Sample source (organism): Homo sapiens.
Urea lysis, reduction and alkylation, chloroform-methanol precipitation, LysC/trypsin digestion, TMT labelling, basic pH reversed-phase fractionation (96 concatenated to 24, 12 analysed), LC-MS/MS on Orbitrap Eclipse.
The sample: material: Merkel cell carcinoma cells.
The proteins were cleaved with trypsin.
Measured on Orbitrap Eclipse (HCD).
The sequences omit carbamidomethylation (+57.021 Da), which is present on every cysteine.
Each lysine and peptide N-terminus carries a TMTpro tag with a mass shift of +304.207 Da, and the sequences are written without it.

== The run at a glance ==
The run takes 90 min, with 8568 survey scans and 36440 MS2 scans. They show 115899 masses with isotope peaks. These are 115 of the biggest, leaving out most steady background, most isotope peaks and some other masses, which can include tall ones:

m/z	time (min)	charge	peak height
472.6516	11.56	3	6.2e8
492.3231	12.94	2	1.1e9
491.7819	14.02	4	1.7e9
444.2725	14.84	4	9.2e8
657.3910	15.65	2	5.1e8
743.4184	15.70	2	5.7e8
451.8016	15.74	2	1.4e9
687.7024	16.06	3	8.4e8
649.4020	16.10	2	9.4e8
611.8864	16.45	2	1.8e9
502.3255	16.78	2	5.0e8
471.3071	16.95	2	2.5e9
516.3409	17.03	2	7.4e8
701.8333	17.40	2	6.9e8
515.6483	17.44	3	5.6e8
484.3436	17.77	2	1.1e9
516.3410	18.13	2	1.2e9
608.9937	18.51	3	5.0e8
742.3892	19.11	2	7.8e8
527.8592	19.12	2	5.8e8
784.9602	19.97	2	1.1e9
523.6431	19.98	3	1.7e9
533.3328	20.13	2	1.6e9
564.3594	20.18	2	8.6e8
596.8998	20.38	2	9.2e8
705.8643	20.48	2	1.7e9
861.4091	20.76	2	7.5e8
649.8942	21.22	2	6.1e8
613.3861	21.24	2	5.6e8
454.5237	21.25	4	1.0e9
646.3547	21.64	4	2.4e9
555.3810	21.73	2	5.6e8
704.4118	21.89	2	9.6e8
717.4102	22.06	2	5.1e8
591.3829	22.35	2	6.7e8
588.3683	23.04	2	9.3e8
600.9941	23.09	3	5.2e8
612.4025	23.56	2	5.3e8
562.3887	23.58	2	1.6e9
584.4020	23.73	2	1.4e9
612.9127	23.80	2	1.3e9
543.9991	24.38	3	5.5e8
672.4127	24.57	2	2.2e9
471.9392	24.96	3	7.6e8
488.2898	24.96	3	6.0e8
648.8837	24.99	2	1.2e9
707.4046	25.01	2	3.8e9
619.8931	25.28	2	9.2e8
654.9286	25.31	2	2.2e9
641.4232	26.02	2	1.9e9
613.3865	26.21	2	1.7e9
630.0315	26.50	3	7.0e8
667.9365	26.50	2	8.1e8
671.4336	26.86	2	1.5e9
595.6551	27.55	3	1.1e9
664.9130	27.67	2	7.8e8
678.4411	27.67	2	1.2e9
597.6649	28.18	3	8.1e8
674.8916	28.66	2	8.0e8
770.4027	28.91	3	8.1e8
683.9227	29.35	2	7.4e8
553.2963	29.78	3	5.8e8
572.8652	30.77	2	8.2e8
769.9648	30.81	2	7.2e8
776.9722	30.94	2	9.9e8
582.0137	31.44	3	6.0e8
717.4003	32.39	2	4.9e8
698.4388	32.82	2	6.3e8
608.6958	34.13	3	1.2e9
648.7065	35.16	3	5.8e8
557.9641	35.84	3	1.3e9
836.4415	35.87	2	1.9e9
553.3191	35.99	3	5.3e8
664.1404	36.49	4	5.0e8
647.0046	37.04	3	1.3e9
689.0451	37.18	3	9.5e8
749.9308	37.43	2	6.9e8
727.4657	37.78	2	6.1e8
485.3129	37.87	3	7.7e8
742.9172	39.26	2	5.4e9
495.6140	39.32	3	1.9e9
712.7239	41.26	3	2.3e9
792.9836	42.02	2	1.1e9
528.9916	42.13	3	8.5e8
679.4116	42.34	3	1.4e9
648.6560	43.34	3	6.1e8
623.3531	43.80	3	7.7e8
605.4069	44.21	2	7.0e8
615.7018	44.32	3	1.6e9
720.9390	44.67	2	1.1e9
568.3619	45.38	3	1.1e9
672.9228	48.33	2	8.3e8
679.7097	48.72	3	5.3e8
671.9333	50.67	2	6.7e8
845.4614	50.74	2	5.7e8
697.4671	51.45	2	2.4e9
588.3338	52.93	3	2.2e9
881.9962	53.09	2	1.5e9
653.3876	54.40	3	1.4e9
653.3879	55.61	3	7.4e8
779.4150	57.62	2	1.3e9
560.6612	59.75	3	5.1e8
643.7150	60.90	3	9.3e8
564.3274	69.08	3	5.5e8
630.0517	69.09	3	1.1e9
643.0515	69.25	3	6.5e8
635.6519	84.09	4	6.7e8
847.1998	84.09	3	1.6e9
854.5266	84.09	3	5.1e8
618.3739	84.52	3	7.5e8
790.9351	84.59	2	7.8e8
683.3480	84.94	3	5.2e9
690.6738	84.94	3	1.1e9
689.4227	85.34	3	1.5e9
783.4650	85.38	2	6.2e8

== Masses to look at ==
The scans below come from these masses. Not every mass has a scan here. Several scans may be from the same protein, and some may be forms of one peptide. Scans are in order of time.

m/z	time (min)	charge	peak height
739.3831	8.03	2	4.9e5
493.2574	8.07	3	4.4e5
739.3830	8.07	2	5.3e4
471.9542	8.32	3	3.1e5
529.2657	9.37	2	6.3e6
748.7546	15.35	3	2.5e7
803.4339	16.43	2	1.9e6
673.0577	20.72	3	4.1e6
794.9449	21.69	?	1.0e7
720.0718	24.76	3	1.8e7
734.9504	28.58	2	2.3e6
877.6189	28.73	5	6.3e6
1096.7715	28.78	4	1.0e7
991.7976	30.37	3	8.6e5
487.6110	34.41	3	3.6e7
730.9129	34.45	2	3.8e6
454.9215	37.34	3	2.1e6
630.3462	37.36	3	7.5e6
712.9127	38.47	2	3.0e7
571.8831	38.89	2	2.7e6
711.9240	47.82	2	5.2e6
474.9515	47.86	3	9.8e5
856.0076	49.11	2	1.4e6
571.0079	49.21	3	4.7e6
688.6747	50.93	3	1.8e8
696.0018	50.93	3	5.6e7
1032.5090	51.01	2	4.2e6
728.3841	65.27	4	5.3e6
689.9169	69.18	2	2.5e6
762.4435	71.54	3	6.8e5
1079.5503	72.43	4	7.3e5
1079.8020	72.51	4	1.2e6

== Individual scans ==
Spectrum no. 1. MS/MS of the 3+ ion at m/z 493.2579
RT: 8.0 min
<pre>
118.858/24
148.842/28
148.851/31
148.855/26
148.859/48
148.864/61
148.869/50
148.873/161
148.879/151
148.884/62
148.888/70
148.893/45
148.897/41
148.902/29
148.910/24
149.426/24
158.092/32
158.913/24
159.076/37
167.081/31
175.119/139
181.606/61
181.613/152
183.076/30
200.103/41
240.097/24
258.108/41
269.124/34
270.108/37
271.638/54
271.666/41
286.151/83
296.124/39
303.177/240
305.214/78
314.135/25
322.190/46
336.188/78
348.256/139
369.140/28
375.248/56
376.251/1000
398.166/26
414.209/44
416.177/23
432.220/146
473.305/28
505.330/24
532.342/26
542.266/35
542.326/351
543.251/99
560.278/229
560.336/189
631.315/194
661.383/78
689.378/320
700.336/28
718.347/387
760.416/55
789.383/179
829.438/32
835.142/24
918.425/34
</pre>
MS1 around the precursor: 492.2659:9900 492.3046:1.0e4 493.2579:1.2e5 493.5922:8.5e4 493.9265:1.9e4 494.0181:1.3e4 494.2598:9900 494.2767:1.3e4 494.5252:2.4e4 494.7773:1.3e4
Ion assignments:
175.119  y1 +R
303.177  y2 +Q
432.220  y3 +E
560.278  y4 +Q
631.315  y5 +A
718.347  y6 +S
789.383  y7 +A
918.425  y8 +E
376.251  b1 +A
473.305  b2 +P
560.336  b3 +S
689.378  b4 +E
760.416  b5 +A
158.092  y1-NH3
286.151  y2-NH3
414.209  y3-H2O
542.266  y4-H2O
543.251  y4-NH3
271.638  y4-H2O++
700.336  y6-H2O
542.326  b3-H2O
829.438  b6-H2O
348.256  a1
532.342  a3
661.383  a4
159.076  int AS
200.103  int AQ
240.097  int QE-H2O
258.108  int QE
296.124  int PSE-H2O
314.135  int PSE
416.177  int SAQE
305.214  tag ion
Candidate sequences:
- APSEASAQEQR (confidence 0.99)
From: rRNA methyltransferase 3, mitochondrial (MRM3, Q9HC36)

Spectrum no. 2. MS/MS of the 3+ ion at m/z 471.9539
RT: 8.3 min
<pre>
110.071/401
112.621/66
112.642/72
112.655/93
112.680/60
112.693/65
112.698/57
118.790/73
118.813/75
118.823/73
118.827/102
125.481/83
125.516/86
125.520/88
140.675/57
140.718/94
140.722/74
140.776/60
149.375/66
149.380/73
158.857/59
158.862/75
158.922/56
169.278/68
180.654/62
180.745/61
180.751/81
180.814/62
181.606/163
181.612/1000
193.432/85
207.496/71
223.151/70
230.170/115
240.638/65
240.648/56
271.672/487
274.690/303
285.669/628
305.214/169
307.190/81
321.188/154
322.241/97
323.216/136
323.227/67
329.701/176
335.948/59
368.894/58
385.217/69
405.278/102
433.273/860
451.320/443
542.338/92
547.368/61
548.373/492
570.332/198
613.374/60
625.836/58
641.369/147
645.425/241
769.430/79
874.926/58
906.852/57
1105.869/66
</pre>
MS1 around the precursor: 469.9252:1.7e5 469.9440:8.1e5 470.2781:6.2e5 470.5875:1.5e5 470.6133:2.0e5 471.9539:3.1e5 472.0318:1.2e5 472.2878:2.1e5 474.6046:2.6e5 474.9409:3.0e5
Ion assignments:
451.320  y1 +K
548.373  y2 +P
274.690  y2++
645.425  y3 +P
323.216  y3++
433.273  b1 +Q
570.332  b2 +H
285.669  b2++
641.369  b3 +A
321.188  b3++
769.430  b4 +Q
385.217  b4++
405.278  a1
542.338  a2
613.374  a3
110.071  imm. H
305.214  tag ion
Candidate sequences:
- QHAQPPK (confidence 0.98)
From: TBC domain-containing protein kinase-like protein (TBCK, Q8TEA7)

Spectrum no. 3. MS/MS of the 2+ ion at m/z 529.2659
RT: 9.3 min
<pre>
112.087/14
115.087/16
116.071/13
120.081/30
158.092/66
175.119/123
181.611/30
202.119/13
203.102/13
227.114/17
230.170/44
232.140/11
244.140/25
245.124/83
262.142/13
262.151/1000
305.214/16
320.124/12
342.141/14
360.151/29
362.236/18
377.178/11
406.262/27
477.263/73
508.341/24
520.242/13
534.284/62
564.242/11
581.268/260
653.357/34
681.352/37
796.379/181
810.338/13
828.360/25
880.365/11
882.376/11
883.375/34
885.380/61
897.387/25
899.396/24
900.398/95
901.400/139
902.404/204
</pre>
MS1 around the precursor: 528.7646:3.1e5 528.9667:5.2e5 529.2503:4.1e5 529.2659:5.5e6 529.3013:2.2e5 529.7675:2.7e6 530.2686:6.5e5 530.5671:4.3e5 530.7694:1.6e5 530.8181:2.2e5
Ion assignments:
175.119  y1 +R
262.151  y2 +S
377.178  y3 +D
581.268  y5 +GF
362.236  b1 +G
477.263  b2 +D
534.284  b3 +G
681.352  b4 +F
796.379  b5 +D
158.092  y1-NH3
244.140  y2-H2O
245.124  y2-NH3
360.151  y3-NH3
564.242  y5-NH3
653.357  a4
320.124  int DGF
112.087  imm. R-NH3
120.081  imm. F
305.214  tag ion
Candidate sequences:
- GDGFDSR (confidence 0.99)
From: SERPINE1 mRNA-binding protein 1 (SERBP1, Q8NC51)

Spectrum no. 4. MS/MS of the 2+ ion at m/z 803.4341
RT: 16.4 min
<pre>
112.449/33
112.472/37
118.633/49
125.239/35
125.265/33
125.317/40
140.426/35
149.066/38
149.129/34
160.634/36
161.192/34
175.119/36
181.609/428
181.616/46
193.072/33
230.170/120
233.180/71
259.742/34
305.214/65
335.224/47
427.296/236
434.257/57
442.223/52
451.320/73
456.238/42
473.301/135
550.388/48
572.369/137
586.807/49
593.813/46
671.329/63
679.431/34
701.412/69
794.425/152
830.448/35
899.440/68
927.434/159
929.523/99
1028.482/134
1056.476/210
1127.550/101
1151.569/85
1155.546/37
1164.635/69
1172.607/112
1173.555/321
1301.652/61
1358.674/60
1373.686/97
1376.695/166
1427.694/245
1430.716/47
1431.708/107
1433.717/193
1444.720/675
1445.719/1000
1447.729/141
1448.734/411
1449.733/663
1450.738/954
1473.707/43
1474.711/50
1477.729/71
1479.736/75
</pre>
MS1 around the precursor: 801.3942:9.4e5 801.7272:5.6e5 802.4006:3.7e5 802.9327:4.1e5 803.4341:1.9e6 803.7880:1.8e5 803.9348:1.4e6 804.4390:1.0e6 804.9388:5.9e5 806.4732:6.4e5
Ion assignments:
451.320  y1 +K
550.388  y2 +V
679.431  y3 +E
830.448  y4 +E(na)
929.523  y5 +V
1172.607  y7 +NE
586.807  y7++
434.257  b1 +E
927.434  b5
1056.476  b6 +E
1155.546  b7 +V
899.440  a5
1028.482  a6
1127.550  a7
794.425  precursor-H2O++
305.214  tag ion
Candidate sequences:
- ENEVEEVK with a sodium ion in place of a proton (+21.982 Da); the site is not settled (confidence 0.40)
From: SERPINE1 mRNA-binding protein 1 (SERBP1, Q8NC51), if the peptide is right

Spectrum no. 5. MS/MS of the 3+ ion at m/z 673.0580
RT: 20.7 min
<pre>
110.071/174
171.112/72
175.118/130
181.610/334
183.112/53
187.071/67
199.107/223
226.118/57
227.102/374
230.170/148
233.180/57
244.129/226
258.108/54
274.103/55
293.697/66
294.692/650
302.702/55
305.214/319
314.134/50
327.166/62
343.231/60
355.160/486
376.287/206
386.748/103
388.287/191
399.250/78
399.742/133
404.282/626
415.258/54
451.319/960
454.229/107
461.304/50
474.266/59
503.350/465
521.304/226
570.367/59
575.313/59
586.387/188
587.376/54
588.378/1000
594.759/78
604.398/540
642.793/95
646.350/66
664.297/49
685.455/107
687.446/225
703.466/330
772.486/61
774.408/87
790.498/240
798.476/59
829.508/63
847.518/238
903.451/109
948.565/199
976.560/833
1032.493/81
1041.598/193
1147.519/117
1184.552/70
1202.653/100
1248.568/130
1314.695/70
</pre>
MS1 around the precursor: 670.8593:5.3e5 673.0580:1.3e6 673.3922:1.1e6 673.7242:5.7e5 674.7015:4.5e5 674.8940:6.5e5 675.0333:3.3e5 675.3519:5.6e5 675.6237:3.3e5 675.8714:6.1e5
Ion assignments:
451.319  y1 +K
588.378  y2 +H
294.692  y2++
687.446  y3 +V
1041.598  y6 +PEQ
521.304  y6++
1314.695  y9 +SGE
404.282  b1 +V
503.350  b2 +V
604.398  b3 +T
703.466  b4 +V
790.498  b5 +S
847.518  b6 +G
976.560  b7 +E
1202.653  b9 +PE
570.367  y2-H2O
798.476  y4-NH3
399.742  y4-NH3++
586.387  b3-H2O
685.455  b4-H2O
772.486  b5-H2O
829.508  b6-H2O
376.287  a1
948.565  a7
187.071  int GE
199.107  int EP-CO
226.118  int VSG-H2O
227.102  int EP
244.129  int VSG
258.108  int EQ
274.103  int SGE
355.160  int PEQ
454.229  int PEQV
110.071  imm. H
305.214  tag ion
Candidate sequences:
- VVTVSGEPEQVHK (confidence 0.99)
From: RNA-binding protein Nova-2 (NOVA2, Q9UNW9)

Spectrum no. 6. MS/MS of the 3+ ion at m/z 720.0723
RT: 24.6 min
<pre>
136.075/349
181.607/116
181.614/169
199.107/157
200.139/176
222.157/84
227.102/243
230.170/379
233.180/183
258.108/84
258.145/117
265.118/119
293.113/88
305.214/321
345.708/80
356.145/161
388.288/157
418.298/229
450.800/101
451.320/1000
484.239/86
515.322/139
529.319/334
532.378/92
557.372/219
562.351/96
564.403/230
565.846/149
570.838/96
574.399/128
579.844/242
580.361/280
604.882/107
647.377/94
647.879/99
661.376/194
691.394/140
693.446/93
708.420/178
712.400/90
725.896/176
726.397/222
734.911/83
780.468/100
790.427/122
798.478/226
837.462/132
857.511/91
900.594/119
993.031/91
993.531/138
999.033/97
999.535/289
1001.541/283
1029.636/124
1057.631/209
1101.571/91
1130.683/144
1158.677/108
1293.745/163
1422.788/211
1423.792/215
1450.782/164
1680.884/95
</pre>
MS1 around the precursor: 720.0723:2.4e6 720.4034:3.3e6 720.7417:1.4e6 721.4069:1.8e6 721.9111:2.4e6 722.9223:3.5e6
Ion assignments:
451.320  y1 +K
580.361  y2 +E
708.420  y3 +Q
837.462  y4 +E
1101.571  y6 +TY
418.298  b1 +L
574.399  b2 +R
1057.631  b7
529.319  b7++
1158.677  b8 +T
579.844  b8++
661.376  b9++ +Y
1450.782  b10 +E
725.896  b10++
562.351  y2-H2O
691.394  y3-NH3
345.708  y3-H2O++
557.372  b2-NH3
798.478  b5-NH3
570.838  b8-H2O++
1029.636  a7
1130.683  a8
1422.788  a10
258.108  int EQ
258.145  int GSI
265.118  int TY
293.113  int YE
484.239  int PGSIE
136.075  imm. Y
305.214  tag ion
726.397  b10++ isotope
1423.792  a10 isotope
Candidate sequences:
- LRPGSIETYEQEK (confidence 0.99)
From: Dual specificity protein phosphatase 23 (DUSP23, Q9BVJ7)

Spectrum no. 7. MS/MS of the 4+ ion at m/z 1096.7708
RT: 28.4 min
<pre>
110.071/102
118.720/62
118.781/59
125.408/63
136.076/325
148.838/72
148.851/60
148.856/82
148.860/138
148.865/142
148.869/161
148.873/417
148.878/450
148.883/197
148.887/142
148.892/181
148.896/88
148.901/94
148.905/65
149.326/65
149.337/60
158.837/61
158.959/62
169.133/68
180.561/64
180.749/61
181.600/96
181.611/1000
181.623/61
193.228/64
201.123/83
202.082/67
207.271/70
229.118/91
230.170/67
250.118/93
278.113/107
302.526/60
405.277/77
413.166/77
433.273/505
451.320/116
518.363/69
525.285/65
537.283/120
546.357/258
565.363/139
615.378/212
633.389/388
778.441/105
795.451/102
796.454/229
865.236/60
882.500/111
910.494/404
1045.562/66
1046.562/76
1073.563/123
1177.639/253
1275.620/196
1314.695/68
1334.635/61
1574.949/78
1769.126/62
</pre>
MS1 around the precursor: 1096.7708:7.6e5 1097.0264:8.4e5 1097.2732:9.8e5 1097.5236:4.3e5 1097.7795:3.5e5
Ion assignments:
451.320  y1 +K
565.363  y2 +N
795.451  y4 +TE
1177.639  y8
1314.695  y9 +H
433.273  b1 +Q
546.357  b2 +I
633.389  b3 +S
796.454  b4 +Y
910.494  b5 +N
1073.563  b6 +Y
1275.620  b8 +SD
615.378  b3-H2O
778.441  b4-H2O
405.277  a1
518.363  a2
882.500  a5
1045.562  a6
413.166  int PEGE
110.071  imm. H
136.076  imm. Y
1046.562  a6 isotope
Candidate sequences:
- QISYNYSDLDQSNVTEETPEGEEHHPVADTENK (confidence 0.90)
From: SERPINE1 mRNA-binding protein 1 (SERBP1, Q8NC51)

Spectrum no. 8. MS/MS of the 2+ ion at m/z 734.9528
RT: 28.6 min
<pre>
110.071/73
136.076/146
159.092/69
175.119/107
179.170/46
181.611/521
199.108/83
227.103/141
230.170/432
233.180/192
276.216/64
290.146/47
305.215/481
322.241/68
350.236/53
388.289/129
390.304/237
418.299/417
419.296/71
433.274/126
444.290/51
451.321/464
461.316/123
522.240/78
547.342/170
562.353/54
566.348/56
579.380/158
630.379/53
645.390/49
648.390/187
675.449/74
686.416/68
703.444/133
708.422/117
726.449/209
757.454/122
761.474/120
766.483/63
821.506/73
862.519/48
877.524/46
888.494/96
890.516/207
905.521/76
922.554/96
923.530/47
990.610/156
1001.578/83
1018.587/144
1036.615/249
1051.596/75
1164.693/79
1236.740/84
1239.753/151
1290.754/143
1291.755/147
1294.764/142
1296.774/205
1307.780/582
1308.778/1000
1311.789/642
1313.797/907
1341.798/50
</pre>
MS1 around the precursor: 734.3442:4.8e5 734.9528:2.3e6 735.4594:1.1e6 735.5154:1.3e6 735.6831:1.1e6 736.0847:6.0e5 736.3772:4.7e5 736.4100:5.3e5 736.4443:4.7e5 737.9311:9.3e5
Ion assignments:
451.321  y1 +K
579.380  y2 +Q
708.422  y3 +E
821.506  y4 +L
922.554  y5 +T
1051.596  y6 +E
418.299  b1 +I
547.342  b2 +E
648.390  b3 +T
761.474  b4 +L
890.516  b5 +E
562.353  y2-NH3
905.521  y5-NH3
630.379  b3-H2O
390.304  a1
862.519  a5
305.215  tag ion
Candidate sequences:
- IETLEQK (confidence 0.90)
From: Histone-lysine N-methyltransferase SETD2 (SETD2, Q9BYW2)

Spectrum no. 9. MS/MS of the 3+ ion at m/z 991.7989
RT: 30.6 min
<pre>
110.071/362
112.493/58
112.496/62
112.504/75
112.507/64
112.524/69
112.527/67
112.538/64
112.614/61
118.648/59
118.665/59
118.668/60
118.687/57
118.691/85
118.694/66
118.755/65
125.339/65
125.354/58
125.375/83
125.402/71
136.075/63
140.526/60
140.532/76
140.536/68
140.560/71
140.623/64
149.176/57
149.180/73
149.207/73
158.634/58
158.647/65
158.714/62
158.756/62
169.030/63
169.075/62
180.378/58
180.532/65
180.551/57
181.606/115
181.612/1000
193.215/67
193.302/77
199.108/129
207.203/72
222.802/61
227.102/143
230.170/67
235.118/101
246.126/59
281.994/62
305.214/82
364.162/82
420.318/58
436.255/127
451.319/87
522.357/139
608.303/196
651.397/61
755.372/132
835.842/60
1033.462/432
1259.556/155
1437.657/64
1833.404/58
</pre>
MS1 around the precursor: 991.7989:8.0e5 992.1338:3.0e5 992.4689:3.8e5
Ion assignments:
451.319  y1 +K
522.357  y2 +A
651.397  y3 +E
436.255  b1 +M
608.303  b3 +GD
755.372  b4 +F
1033.462  b6 +YD
1259.556  b8 +PE
364.162  int PEH
110.071  imm. H
136.075  imm. Y
305.214  tag ion
Candidate sequences:
- MGDFYDPEHPTPEEEENEAK at M+1 (confidence 0.90)
From: Histone-lysine N-methyltransferase SETD2 (SETD2, Q9BYW2)

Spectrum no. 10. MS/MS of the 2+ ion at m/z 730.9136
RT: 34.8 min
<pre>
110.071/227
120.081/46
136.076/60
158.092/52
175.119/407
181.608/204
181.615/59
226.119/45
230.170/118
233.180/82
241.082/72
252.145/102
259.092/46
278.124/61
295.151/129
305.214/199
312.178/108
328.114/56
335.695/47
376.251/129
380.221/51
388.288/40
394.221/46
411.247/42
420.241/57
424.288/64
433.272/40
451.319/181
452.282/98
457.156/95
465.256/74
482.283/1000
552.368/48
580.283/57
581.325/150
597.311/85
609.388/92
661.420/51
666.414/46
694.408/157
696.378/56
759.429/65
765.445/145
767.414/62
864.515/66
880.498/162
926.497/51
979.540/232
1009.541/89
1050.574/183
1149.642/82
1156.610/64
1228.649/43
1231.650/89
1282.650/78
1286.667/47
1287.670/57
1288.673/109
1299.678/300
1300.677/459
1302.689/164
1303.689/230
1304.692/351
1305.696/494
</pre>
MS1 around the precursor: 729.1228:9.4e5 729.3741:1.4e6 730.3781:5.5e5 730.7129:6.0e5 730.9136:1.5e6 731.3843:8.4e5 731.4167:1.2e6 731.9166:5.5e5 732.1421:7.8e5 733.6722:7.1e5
Ion assignments:
175.119  y1 +R
312.178  y2 +H
411.247  y3 +V
482.283  y4 +A
597.311  y5 +D
696.378  y6 +V
767.414  y7 +A
880.498  y8 +L
1009.541  y9 +E
452.282  b1 +F
581.325  b2 +E
694.408  b3 +L
765.445  b4 +A
864.515  b5 +V
979.540  b6 +D
1050.574  b7 +A
1149.642  b8 +V
158.092  y1-NH3
295.151  y2-NH3
394.221  y3-NH3
465.256  y4-NH3
580.283  y5-NH3
424.288  a1
666.414  a3
110.071  imm. H
120.081  imm. F
305.214  tag ion
Candidate sequences:
- FELAVDAVHR (confidence 0.99)
From: Ataxin-2-like protein (ATXN2L, Q8WWM7)

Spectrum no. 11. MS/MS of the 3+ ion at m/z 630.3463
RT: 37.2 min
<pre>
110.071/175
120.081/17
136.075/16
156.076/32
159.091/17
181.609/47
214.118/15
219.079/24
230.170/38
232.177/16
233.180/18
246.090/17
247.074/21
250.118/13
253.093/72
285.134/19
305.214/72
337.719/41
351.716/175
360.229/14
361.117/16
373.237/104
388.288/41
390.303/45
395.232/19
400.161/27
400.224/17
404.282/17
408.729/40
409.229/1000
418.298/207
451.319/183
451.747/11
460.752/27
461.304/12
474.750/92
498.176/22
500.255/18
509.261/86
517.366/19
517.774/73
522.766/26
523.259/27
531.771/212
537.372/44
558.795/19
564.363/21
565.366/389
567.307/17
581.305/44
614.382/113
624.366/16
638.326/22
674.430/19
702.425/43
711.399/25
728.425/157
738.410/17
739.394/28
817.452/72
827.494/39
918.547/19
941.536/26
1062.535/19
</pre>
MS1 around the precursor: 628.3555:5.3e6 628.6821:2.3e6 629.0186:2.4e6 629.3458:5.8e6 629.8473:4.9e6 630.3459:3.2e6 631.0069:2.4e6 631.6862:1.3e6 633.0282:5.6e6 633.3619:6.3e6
Ion assignments:
451.319  y1 +K
614.382  y2 +Y
728.425  y3 +N
827.494  y4 +V
941.536  y5 +N
418.298  b1 +L
565.366  b2 +F
702.425  b3 +H
351.716  b3++
817.452  b4 +D
409.229  b4++
474.750  b5++ +M
1062.535  b6 +N
531.771  b6++
581.305  b7++ +V
638.326  b8++ +N
711.399  y3-NH3
400.224  b4-H2O++
522.766  b6-H2O++
523.259  b6-NH3++
390.303  a1
537.372  a2
674.430  a3
214.118  int NV
219.079  int DM-CO
246.090  int MN
247.074  int DM
253.093  int HD
285.134  int FH
361.117  int DMN
400.161  int FHD
498.176  int HDMN
110.071  imm. H
120.081  imm. F
136.075  imm. Y
305.214  tag ion
Candidate sequences:
- LFHDMNVNYK (confidence 0.99)
From: Glutaredoxin-2, mitochondrial (GLRX2, Q9NS18)

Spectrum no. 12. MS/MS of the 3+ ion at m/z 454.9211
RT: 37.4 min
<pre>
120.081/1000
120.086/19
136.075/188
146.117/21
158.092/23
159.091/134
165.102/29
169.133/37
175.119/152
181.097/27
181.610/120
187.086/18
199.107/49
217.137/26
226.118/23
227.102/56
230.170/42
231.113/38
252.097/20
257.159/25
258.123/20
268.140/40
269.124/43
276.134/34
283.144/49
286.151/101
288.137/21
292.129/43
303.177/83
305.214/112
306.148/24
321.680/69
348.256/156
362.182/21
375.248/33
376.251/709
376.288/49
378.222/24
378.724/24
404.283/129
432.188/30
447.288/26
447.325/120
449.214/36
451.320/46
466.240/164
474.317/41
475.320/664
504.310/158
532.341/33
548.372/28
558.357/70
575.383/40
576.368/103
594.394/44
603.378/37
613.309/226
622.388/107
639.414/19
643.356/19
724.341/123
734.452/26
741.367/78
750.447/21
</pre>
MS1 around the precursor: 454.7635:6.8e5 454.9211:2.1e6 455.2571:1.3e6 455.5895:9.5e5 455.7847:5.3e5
Ion assignments:
175.119  y1 +R
303.177  y2 +Q
466.240  y3 +Y
613.309  y4 +F
741.367  y5 +Q
376.251  b1 +A
475.320  b2 +V
622.388  b3 +F
750.447  b4 +Q
158.092  y1-NH3
286.151  y2-NH3
449.214  y3-NH3
724.341  y5-NH3
348.256  a1
447.325  a2
594.394  a3
276.134  int FQ
292.129  int YQ
120.081  imm. F
136.075  imm. Y
305.214  tag ion
Candidate sequences:
- AVFQFYQR (confidence 0.99)
From: Dual specificity protein phosphatase 23 (DUSP23, Q9BVJ7)

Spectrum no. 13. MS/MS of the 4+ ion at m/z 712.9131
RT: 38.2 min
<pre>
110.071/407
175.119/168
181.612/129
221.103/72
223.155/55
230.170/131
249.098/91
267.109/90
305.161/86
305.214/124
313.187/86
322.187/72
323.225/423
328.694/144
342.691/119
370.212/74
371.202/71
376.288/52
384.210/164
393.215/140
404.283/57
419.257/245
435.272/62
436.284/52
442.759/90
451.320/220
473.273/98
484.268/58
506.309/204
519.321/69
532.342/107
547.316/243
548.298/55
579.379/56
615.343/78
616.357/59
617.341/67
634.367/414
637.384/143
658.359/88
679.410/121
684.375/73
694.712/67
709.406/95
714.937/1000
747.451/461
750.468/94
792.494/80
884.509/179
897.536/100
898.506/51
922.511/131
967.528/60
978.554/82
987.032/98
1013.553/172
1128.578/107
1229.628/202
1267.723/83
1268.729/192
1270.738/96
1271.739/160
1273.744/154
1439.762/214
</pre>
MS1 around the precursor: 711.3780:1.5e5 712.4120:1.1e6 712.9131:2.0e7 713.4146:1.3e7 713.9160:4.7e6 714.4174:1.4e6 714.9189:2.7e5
Ion assignments:
451.320  y1 +K
579.379  y2 +Q
419.257  b1 +N
532.342  b2 +I
922.511  b6
616.357  b3-NH3
305.214  tag ion
Candidate sequences:
- NITTTSQKNSAPFNRQK at M+1 (confidence 0.90)
From: Isoform 5 of Synaptotagmin-like protein 2 (SYTL2, Q9HCH5-7)

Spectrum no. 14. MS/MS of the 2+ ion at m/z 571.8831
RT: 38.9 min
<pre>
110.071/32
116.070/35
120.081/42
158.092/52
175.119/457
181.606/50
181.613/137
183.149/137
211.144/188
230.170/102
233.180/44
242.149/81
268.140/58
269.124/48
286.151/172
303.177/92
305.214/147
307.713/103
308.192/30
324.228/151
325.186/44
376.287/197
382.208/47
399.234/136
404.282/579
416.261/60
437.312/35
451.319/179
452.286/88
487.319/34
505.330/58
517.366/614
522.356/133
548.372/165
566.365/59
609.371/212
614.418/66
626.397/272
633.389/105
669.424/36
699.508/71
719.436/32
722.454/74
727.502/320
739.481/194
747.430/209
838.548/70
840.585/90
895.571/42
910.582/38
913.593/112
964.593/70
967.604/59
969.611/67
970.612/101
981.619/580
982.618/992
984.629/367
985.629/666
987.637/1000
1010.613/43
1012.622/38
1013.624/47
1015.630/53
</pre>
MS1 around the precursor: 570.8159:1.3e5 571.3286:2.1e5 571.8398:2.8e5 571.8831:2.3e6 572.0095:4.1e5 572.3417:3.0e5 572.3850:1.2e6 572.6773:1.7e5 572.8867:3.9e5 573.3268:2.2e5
Ion assignments:
175.119  y1 +R
303.177  y2 +Q
416.261  y3 +I
626.397  y5 +PI
739.481  y6 +L
404.282  b1 +V
517.366  b2 +L
614.418  b3 +P
727.502  b4 +I
840.585  b5 +I
158.092  y1-NH3
286.151  y2-NH3
399.234  y3-NH3
609.371  y5-NH3
722.454  y6-NH3
376.287  a1
699.508  a4
324.228  int LPI
437.312  int LPII
452.286  int PIIQ
305.214  tag ion
Candidate sequences:
- VLPIIQR (confidence 0.99)
From: Histone-lysine N-methyltransferase SETD2 (SETD2, Q9BYW2)

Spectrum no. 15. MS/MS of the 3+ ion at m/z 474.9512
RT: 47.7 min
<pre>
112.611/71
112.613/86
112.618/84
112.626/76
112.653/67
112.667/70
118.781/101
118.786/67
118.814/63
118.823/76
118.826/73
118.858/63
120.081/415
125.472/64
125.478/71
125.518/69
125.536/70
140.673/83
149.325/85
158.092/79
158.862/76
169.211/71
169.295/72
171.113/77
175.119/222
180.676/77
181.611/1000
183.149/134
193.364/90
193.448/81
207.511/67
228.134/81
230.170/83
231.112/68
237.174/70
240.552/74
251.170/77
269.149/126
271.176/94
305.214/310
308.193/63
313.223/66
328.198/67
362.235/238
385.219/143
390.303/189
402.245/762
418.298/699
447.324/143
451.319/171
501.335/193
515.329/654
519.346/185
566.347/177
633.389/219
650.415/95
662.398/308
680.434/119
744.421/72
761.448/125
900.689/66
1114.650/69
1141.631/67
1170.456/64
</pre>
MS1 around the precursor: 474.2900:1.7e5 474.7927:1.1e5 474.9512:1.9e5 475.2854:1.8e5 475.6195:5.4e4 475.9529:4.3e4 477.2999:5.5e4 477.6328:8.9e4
Ion assignments:
175.119  y1 +R
402.245  y4 +GGL
515.329  y5 +L
662.398  y6 +F
418.298  b1 +L
519.346  b2 +T
633.389  b3 +N
761.448  b4 +Q
158.092  y1-NH3
271.176  y2-NH3
328.198  y3-NH3
385.219  y4-NH3
501.335  b2-H2O
744.421  b4-NH3
390.303  a1
171.113  int LG
228.134  int LGG
120.081  imm. F
305.214  tag ion
Candidate sequences:
- LTNQFLGGLR (confidence 0.99)
From: Isoform 5 of Synaptotagmin-like protein 2 (SYTL2, Q9HCH5-7) (or a close relative)

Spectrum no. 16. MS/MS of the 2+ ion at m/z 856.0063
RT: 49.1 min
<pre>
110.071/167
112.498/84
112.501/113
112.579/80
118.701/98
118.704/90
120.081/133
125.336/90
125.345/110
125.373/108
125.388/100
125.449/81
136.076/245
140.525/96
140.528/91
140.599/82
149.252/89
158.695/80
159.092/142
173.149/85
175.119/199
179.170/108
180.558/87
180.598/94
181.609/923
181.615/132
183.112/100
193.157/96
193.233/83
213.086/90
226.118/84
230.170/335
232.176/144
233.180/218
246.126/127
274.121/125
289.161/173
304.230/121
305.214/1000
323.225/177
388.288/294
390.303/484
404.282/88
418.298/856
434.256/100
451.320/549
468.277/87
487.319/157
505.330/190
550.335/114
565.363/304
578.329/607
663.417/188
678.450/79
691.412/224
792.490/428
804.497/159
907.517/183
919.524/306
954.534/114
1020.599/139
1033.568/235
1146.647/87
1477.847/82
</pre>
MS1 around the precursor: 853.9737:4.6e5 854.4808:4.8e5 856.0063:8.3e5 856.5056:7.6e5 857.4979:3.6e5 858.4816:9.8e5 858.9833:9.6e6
Ion assignments:
451.320  y1 +K
565.363  y2 +N
678.450  y3 +I
792.490  y5 +GG
907.517  y6 +D
1020.599  y7 +L
418.298  b1 +I
578.329  b2 +C
691.412  b3 +I
804.497  b4 +L
919.524  b5 +D
1033.568  b7 +GG
1146.647  b8 +I
390.303  a1
550.335  a2
663.417  a3
305.214  tag ion
Candidate sequences:
- ICILDGGINK (confidence 0.99)
From: TBC domain-containing protein kinase-like protein (TBCK, Q8TEA7)

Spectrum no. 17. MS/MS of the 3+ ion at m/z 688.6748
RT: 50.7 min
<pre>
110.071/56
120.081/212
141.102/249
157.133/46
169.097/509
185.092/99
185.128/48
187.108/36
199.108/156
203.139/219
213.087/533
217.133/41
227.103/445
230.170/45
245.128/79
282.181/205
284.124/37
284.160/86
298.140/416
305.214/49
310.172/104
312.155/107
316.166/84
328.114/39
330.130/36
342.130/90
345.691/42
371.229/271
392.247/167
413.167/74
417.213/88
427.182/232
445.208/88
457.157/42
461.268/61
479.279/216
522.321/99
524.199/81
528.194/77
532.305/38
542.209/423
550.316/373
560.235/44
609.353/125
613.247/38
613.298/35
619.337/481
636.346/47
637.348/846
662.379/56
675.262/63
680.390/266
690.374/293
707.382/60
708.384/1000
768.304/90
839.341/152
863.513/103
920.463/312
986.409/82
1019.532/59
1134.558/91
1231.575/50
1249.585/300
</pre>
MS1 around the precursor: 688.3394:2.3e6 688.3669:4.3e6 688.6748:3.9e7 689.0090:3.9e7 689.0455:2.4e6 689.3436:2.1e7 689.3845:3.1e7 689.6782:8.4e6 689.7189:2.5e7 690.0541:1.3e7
Ion assignments:
203.139  y2 +LA
371.229  y4 +PA
392.247  b1 +S
479.279  b2 +S
550.316  b3 +A
637.348  b4 +S
708.384  b5 +A
920.463  b7 +PD
1019.532  b8 +V
1134.558  b9 +D
1249.585  b10 +D
185.128  y2-H2O
461.268  b2-H2O
532.305  b3-H2O
619.337  b4-H2O
690.374  b5-H2O
1231.575  b10-H2O
522.321  a3
609.353  a4
680.390  a5
141.102  int AP-CO
169.097  int AP
185.092  int PD-CO
199.108  int PE-CO
213.087  int PD
217.133  int FP-CO
227.103  int PE
245.128  int FP
282.181  int PAL
284.124  int APD
298.140  int PEA
312.155  int PDV
316.166  int AFP
328.114  int DDP
330.130  int DVD
342.130  int DPE
413.167  int DPEA
427.182  int PDVD
445.208  int PEAF
457.157  int DDPE
542.209  int PDVDD
613.298  int PEAFPA
120.081  imm. F
305.214  tag ion
Candidate sequences:
- SSASAPDVDDPEAFPALA (confidence 0.99)
From: SERPINE1 mRNA-binding protein 1 (SERBP1, Q8NC51)

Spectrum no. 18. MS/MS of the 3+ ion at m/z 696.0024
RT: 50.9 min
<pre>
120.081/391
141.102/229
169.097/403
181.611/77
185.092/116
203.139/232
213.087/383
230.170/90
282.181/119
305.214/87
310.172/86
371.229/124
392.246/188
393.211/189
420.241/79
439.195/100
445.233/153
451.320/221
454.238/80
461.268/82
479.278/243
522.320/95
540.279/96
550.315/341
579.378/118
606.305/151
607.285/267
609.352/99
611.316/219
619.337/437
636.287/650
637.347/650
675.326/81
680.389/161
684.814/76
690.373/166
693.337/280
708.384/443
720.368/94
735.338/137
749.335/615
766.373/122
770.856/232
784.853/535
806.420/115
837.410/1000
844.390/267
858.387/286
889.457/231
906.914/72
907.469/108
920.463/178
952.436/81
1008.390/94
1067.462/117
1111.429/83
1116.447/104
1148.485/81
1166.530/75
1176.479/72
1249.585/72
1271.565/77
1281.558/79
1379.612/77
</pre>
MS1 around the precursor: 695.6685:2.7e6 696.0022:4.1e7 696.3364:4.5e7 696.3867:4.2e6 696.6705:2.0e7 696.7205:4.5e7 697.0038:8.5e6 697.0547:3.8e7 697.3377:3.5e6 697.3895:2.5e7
Ion assignments: no assignments
Candidate sequences: unidentified

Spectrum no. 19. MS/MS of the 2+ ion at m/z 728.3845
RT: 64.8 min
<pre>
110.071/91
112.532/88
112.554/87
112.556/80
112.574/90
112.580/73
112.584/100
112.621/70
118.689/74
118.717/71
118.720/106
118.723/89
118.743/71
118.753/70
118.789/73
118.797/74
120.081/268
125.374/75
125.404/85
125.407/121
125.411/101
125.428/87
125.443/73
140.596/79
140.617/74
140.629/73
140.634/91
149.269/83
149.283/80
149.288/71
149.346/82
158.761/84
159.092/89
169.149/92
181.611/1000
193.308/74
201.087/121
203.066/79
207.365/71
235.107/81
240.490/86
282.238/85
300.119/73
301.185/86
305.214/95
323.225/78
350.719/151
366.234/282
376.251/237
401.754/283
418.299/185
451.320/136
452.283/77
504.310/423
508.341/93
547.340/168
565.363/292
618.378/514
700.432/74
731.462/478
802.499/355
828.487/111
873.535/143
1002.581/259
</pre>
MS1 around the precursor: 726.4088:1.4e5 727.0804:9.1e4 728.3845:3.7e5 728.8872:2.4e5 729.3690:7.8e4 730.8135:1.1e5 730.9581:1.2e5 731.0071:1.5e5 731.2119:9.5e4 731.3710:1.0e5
Ion assignments: no assignments
Candidate sequences: none found

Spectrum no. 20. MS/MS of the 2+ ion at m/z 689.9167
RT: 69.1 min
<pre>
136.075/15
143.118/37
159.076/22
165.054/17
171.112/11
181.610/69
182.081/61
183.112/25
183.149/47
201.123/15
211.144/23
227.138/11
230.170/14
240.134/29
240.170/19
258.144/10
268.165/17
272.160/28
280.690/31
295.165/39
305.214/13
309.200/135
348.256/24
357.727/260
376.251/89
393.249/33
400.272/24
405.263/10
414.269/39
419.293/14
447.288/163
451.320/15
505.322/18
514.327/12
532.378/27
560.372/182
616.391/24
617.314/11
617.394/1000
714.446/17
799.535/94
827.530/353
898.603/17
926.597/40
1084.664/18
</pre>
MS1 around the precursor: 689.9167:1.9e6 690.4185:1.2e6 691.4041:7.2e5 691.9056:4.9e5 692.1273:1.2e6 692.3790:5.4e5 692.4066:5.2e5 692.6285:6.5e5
Ion assignments:
182.081  y1 +Y
295.165  y2 +L
376.251  b1 +A
447.288  b2 +A
560.372  b3 +L
617.394  b4 +G
714.446  b5 +P
827.530  b6 +L
926.597  b7 +V
1084.664  b9 +TG
348.256  a1
419.293  a2
532.378  a3
799.535  a6
898.603  a7
143.118  int LG-CO
159.076  int TG
171.112  int LG
183.112  int VT-H2O
183.149  int PL-CO
201.123  int VT
211.144  int PL
240.134  int VTG-H2O
258.144  int VTG
268.165  int LGP
272.160  int TGL
136.075  imm. Y
305.214  tag ion
Candidate sequences:
- AALGPLVTGLY (confidence 0.99)
From: Uridine 5'-monophosphate synthase (UMPS, P11172)

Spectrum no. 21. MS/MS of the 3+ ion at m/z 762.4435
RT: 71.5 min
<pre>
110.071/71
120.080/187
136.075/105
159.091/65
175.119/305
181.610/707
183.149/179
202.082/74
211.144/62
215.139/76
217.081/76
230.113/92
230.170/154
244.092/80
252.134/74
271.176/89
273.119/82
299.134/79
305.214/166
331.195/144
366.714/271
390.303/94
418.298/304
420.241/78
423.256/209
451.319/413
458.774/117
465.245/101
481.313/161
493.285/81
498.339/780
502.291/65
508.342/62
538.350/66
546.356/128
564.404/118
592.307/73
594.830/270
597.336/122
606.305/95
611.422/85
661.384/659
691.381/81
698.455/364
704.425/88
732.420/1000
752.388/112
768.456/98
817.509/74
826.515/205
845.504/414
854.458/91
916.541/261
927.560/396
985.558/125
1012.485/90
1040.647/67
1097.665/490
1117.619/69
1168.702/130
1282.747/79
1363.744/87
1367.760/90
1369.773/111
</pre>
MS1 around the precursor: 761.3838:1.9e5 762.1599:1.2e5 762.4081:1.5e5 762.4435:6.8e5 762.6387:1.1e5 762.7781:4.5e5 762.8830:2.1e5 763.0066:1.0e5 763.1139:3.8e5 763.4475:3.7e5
Ion assignments:
175.119  y1 +R
498.339  y4 +PIL
611.422  y5 +I
698.455  y6 +S
826.515  y7 +Q
927.560  y8 +T
1040.647  y9 +L
1097.665  y10 +G
1168.702  y11 +A
1282.747  y12 +N
1369.773  y13 +S
418.298  b1 +L
546.356  b2 +Q
661.384  b3 +D
732.420  b4 +A
845.504  b5 +L
916.541  b6 +A
1117.619  b8 +SN
271.176  y2-NH3
481.313  y4-NH3
985.558  b7-H2O
390.303  a1
704.425  a4
817.509  a5
183.149  int IP-CO
202.082  int SN
211.144  int IP
215.139  int LT
230.113  int TQ
244.092  int QD
273.119  int ASN
305.214  tag ion
Candidate sequences:
- LQDALASNAGLTQSIPILR (confidence 0.99)
From: Protein PRRC2B (PRRC2B, Q5JSZ5)

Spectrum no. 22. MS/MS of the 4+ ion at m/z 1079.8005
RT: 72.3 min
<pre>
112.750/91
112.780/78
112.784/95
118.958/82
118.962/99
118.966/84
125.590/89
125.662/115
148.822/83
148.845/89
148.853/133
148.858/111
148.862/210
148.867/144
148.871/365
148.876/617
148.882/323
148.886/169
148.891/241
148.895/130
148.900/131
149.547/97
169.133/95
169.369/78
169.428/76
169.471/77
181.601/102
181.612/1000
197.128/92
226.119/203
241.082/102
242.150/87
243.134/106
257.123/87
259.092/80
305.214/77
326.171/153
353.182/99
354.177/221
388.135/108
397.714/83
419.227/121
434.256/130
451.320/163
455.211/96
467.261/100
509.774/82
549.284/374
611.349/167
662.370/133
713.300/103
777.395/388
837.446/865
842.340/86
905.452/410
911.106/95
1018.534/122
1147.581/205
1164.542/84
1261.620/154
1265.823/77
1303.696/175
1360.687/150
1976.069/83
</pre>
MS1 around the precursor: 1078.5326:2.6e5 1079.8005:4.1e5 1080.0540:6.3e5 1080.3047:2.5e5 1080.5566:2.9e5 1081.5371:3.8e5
Ion assignments:
451.320  y1 +K
611.349  y2 +C
837.446  y4 +PE
419.227  y4++
1303.696  y8
434.256  b1 +E
549.284  b2 +D
662.370  b3 +L
777.395  b4 +D
905.452  b5 +Q
1018.534  b6 +L
1147.581  b7 +E
1261.620  b8 +N
1360.687  b9 +V
326.171  int PVE
354.177  int PQQ
388.135  int EEE
455.211  int PVEE
467.261  int LPQQ
713.300  int PVEEEE
305.214  tag ion
Candidate sequences:
- EDLDQLENVPVEEEEELQSQQLLPQQLPECK at M+1 (confidence 0.85)
From: Histone-lysine N-methyltransferase SETD2 (SETD2, Q9BYW2)

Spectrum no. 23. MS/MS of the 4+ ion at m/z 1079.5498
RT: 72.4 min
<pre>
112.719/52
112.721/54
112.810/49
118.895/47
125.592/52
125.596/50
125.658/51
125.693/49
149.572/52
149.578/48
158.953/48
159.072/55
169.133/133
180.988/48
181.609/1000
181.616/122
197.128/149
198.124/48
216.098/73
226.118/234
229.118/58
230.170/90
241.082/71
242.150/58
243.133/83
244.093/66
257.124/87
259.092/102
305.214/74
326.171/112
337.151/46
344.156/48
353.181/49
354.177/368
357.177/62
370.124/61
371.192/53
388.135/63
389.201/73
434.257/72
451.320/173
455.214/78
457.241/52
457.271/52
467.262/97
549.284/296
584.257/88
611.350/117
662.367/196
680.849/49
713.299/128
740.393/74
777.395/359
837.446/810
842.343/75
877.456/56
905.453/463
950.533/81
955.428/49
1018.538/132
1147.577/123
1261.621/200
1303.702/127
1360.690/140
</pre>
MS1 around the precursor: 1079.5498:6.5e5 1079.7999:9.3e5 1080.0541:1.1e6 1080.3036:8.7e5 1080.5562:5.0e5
Ion assignments:
451.320  y1 +K
611.350  y2 +C
740.393  y3 +E
837.446  y4 +P
950.533  y5 +L
1303.702  y8 +PQQ
434.257  b1 +E
549.284  b2 +D
662.367  b3 +L
777.395  b4 +D
905.453  b5 +Q
1018.538  b6 +L
1147.577  b7 +E
1261.621  b8 +N
1360.690  b9 +V
877.456  a5
169.133  int VP-CO
197.128  int VP
198.124  int PQ-CO
216.098  int QS
226.118  int PQ
229.118  int DL
241.082  int EE-H2O
242.150  int QL
243.133  int LE
244.093  int DQ
257.124  int QQ
259.092  int EE
326.171  int PVE
344.156  int QSQ
353.181  int QLE-H2O
354.177  int PQQ
357.177  int LDQ
370.124  int EEE-H2O
371.192  int QLE
388.135  int EEE
455.214  int PVEE
457.241  int LQSQ
467.262  int LPQQ
584.257  int PVEEE
713.299  int PVEEEE
305.214  tag ion
Candidate sequences:
- EDLDQLENVPVEEEEELQSQQLLPQQLPECK (confidence 0.99)
From: Histone-lysine N-methyltransferase SETD2 (SETD2, Q9BYW2)

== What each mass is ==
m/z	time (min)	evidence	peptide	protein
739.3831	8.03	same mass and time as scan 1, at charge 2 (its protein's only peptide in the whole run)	APSEASAQEQR	MRM3 (rests on one peptide)
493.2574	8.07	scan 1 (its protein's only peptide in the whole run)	APSEASAQEQR	MRM3 (rests on one peptide)
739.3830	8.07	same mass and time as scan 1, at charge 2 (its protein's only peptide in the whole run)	APSEASAQEQR	MRM3 (rests on one peptide)
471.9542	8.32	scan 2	QHAQPPK	TBCK
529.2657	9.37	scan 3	GDGFDSR	SERBP1
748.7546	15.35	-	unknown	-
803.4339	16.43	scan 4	ENEVEEVK with a sodium ion in place of a proton (+21.982 Da); the site is not settled (only a guess)	SERBP1, if the peptide is right
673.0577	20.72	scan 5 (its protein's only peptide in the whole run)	VVTVSGEPEQVHK	NOVA2 (rests on one peptide)
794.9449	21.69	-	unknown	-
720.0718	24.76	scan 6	LRPGSIETYEQEK	DUSP23
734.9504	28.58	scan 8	IETLEQK	SETD2
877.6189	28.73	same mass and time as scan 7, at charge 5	QISYNYSDLDQSNVTEETPEGEEHHPVADTENK	SERBP1
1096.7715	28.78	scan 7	QISYNYSDLDQSNVTEETPEGEEHHPVADTENK	SERBP1
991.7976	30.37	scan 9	MGDFYDPEHPTPEEEENEAK at M+1	SETD2
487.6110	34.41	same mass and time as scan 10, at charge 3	FELAVDAVHR	ATXN2L
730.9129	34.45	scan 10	FELAVDAVHR	ATXN2L
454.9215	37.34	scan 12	AVFQFYQR	DUSP23
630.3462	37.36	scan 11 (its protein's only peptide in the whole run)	LFHDMNVNYK	GLRX2 (rests on one peptide)
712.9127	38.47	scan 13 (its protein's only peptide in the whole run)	NITTTSQKNSAPFNRQK at M+1	SYTL2 (rests on one peptide)
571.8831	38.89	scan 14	VLPIIQR	SETD2
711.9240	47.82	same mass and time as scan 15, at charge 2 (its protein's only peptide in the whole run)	LTNQFLGGLR	SYTL2 (or a close relative) (rests on one peptide)
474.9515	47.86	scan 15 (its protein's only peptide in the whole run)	LTNQFLGGLR	SYTL2 (or a close relative) (rests on one peptide)
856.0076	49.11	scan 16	ICILDGGINK	TBCK
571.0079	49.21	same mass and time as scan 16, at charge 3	ICILDGGINK	TBCK
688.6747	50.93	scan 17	SSASAPDVDDPEAFPALA	SERBP1
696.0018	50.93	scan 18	unknown	-
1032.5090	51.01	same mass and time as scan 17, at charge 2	SSASAPDVDDPEAFPALA	SERBP1
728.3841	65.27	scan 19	unknown	-
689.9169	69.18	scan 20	AALGPLVTGLY	UMPS
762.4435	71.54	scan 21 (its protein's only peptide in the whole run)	LQDALASNAGLTQSIPILR	PRRC2B (rests on one peptide)
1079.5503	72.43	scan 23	EDLDQLENVPVEEEEELQSQQLLPQQLPECK	SETD2
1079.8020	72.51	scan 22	EDLDQLENVPVEEEEELQSQQLLPQQLPECK at M+1	SETD2

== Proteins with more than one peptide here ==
- Scans 2 and 16: 2 peptides of TBC domain-containing protein kinase-like protein (TBCK, Q8TEA7). These scans cover residues 712-718 and 870-879 of its 893 residues.
- Scans 3, 7 and 17: 3 peptides of SERPINE1 mRNA-binding protein 1 (SERBP1, Q8NC51). These scans cover residues 182-188, 241-273 and 391-408 of its 408 residues. Scan 4 may belong here too.
- Scans 6 and 12: 2 peptides of Dual specificity protein phosphatase 23 (DUSP23, Q9BVJ7). These scans cover residues 128-148 of its 150 residues.
- Scans 8, 9, 14, 22 and 23: 4 peptides of Histone-lysine N-methyltransferase SETD2 (SETD2, Q9BYW2). These scans cover residues 12-31, 1745-1751, 1820-1826 and 1907-1937 of its 2564 residues.
- Scans 13 and 15: 2 peptides of Isoform 5 of Synaptotagmin-like protein 2 (SYTL2, Q9HCH5-7). These scans cover residues 36-52 and 1194-1203 of its 1256 residues. 1 of the peptides could also come from a close relative.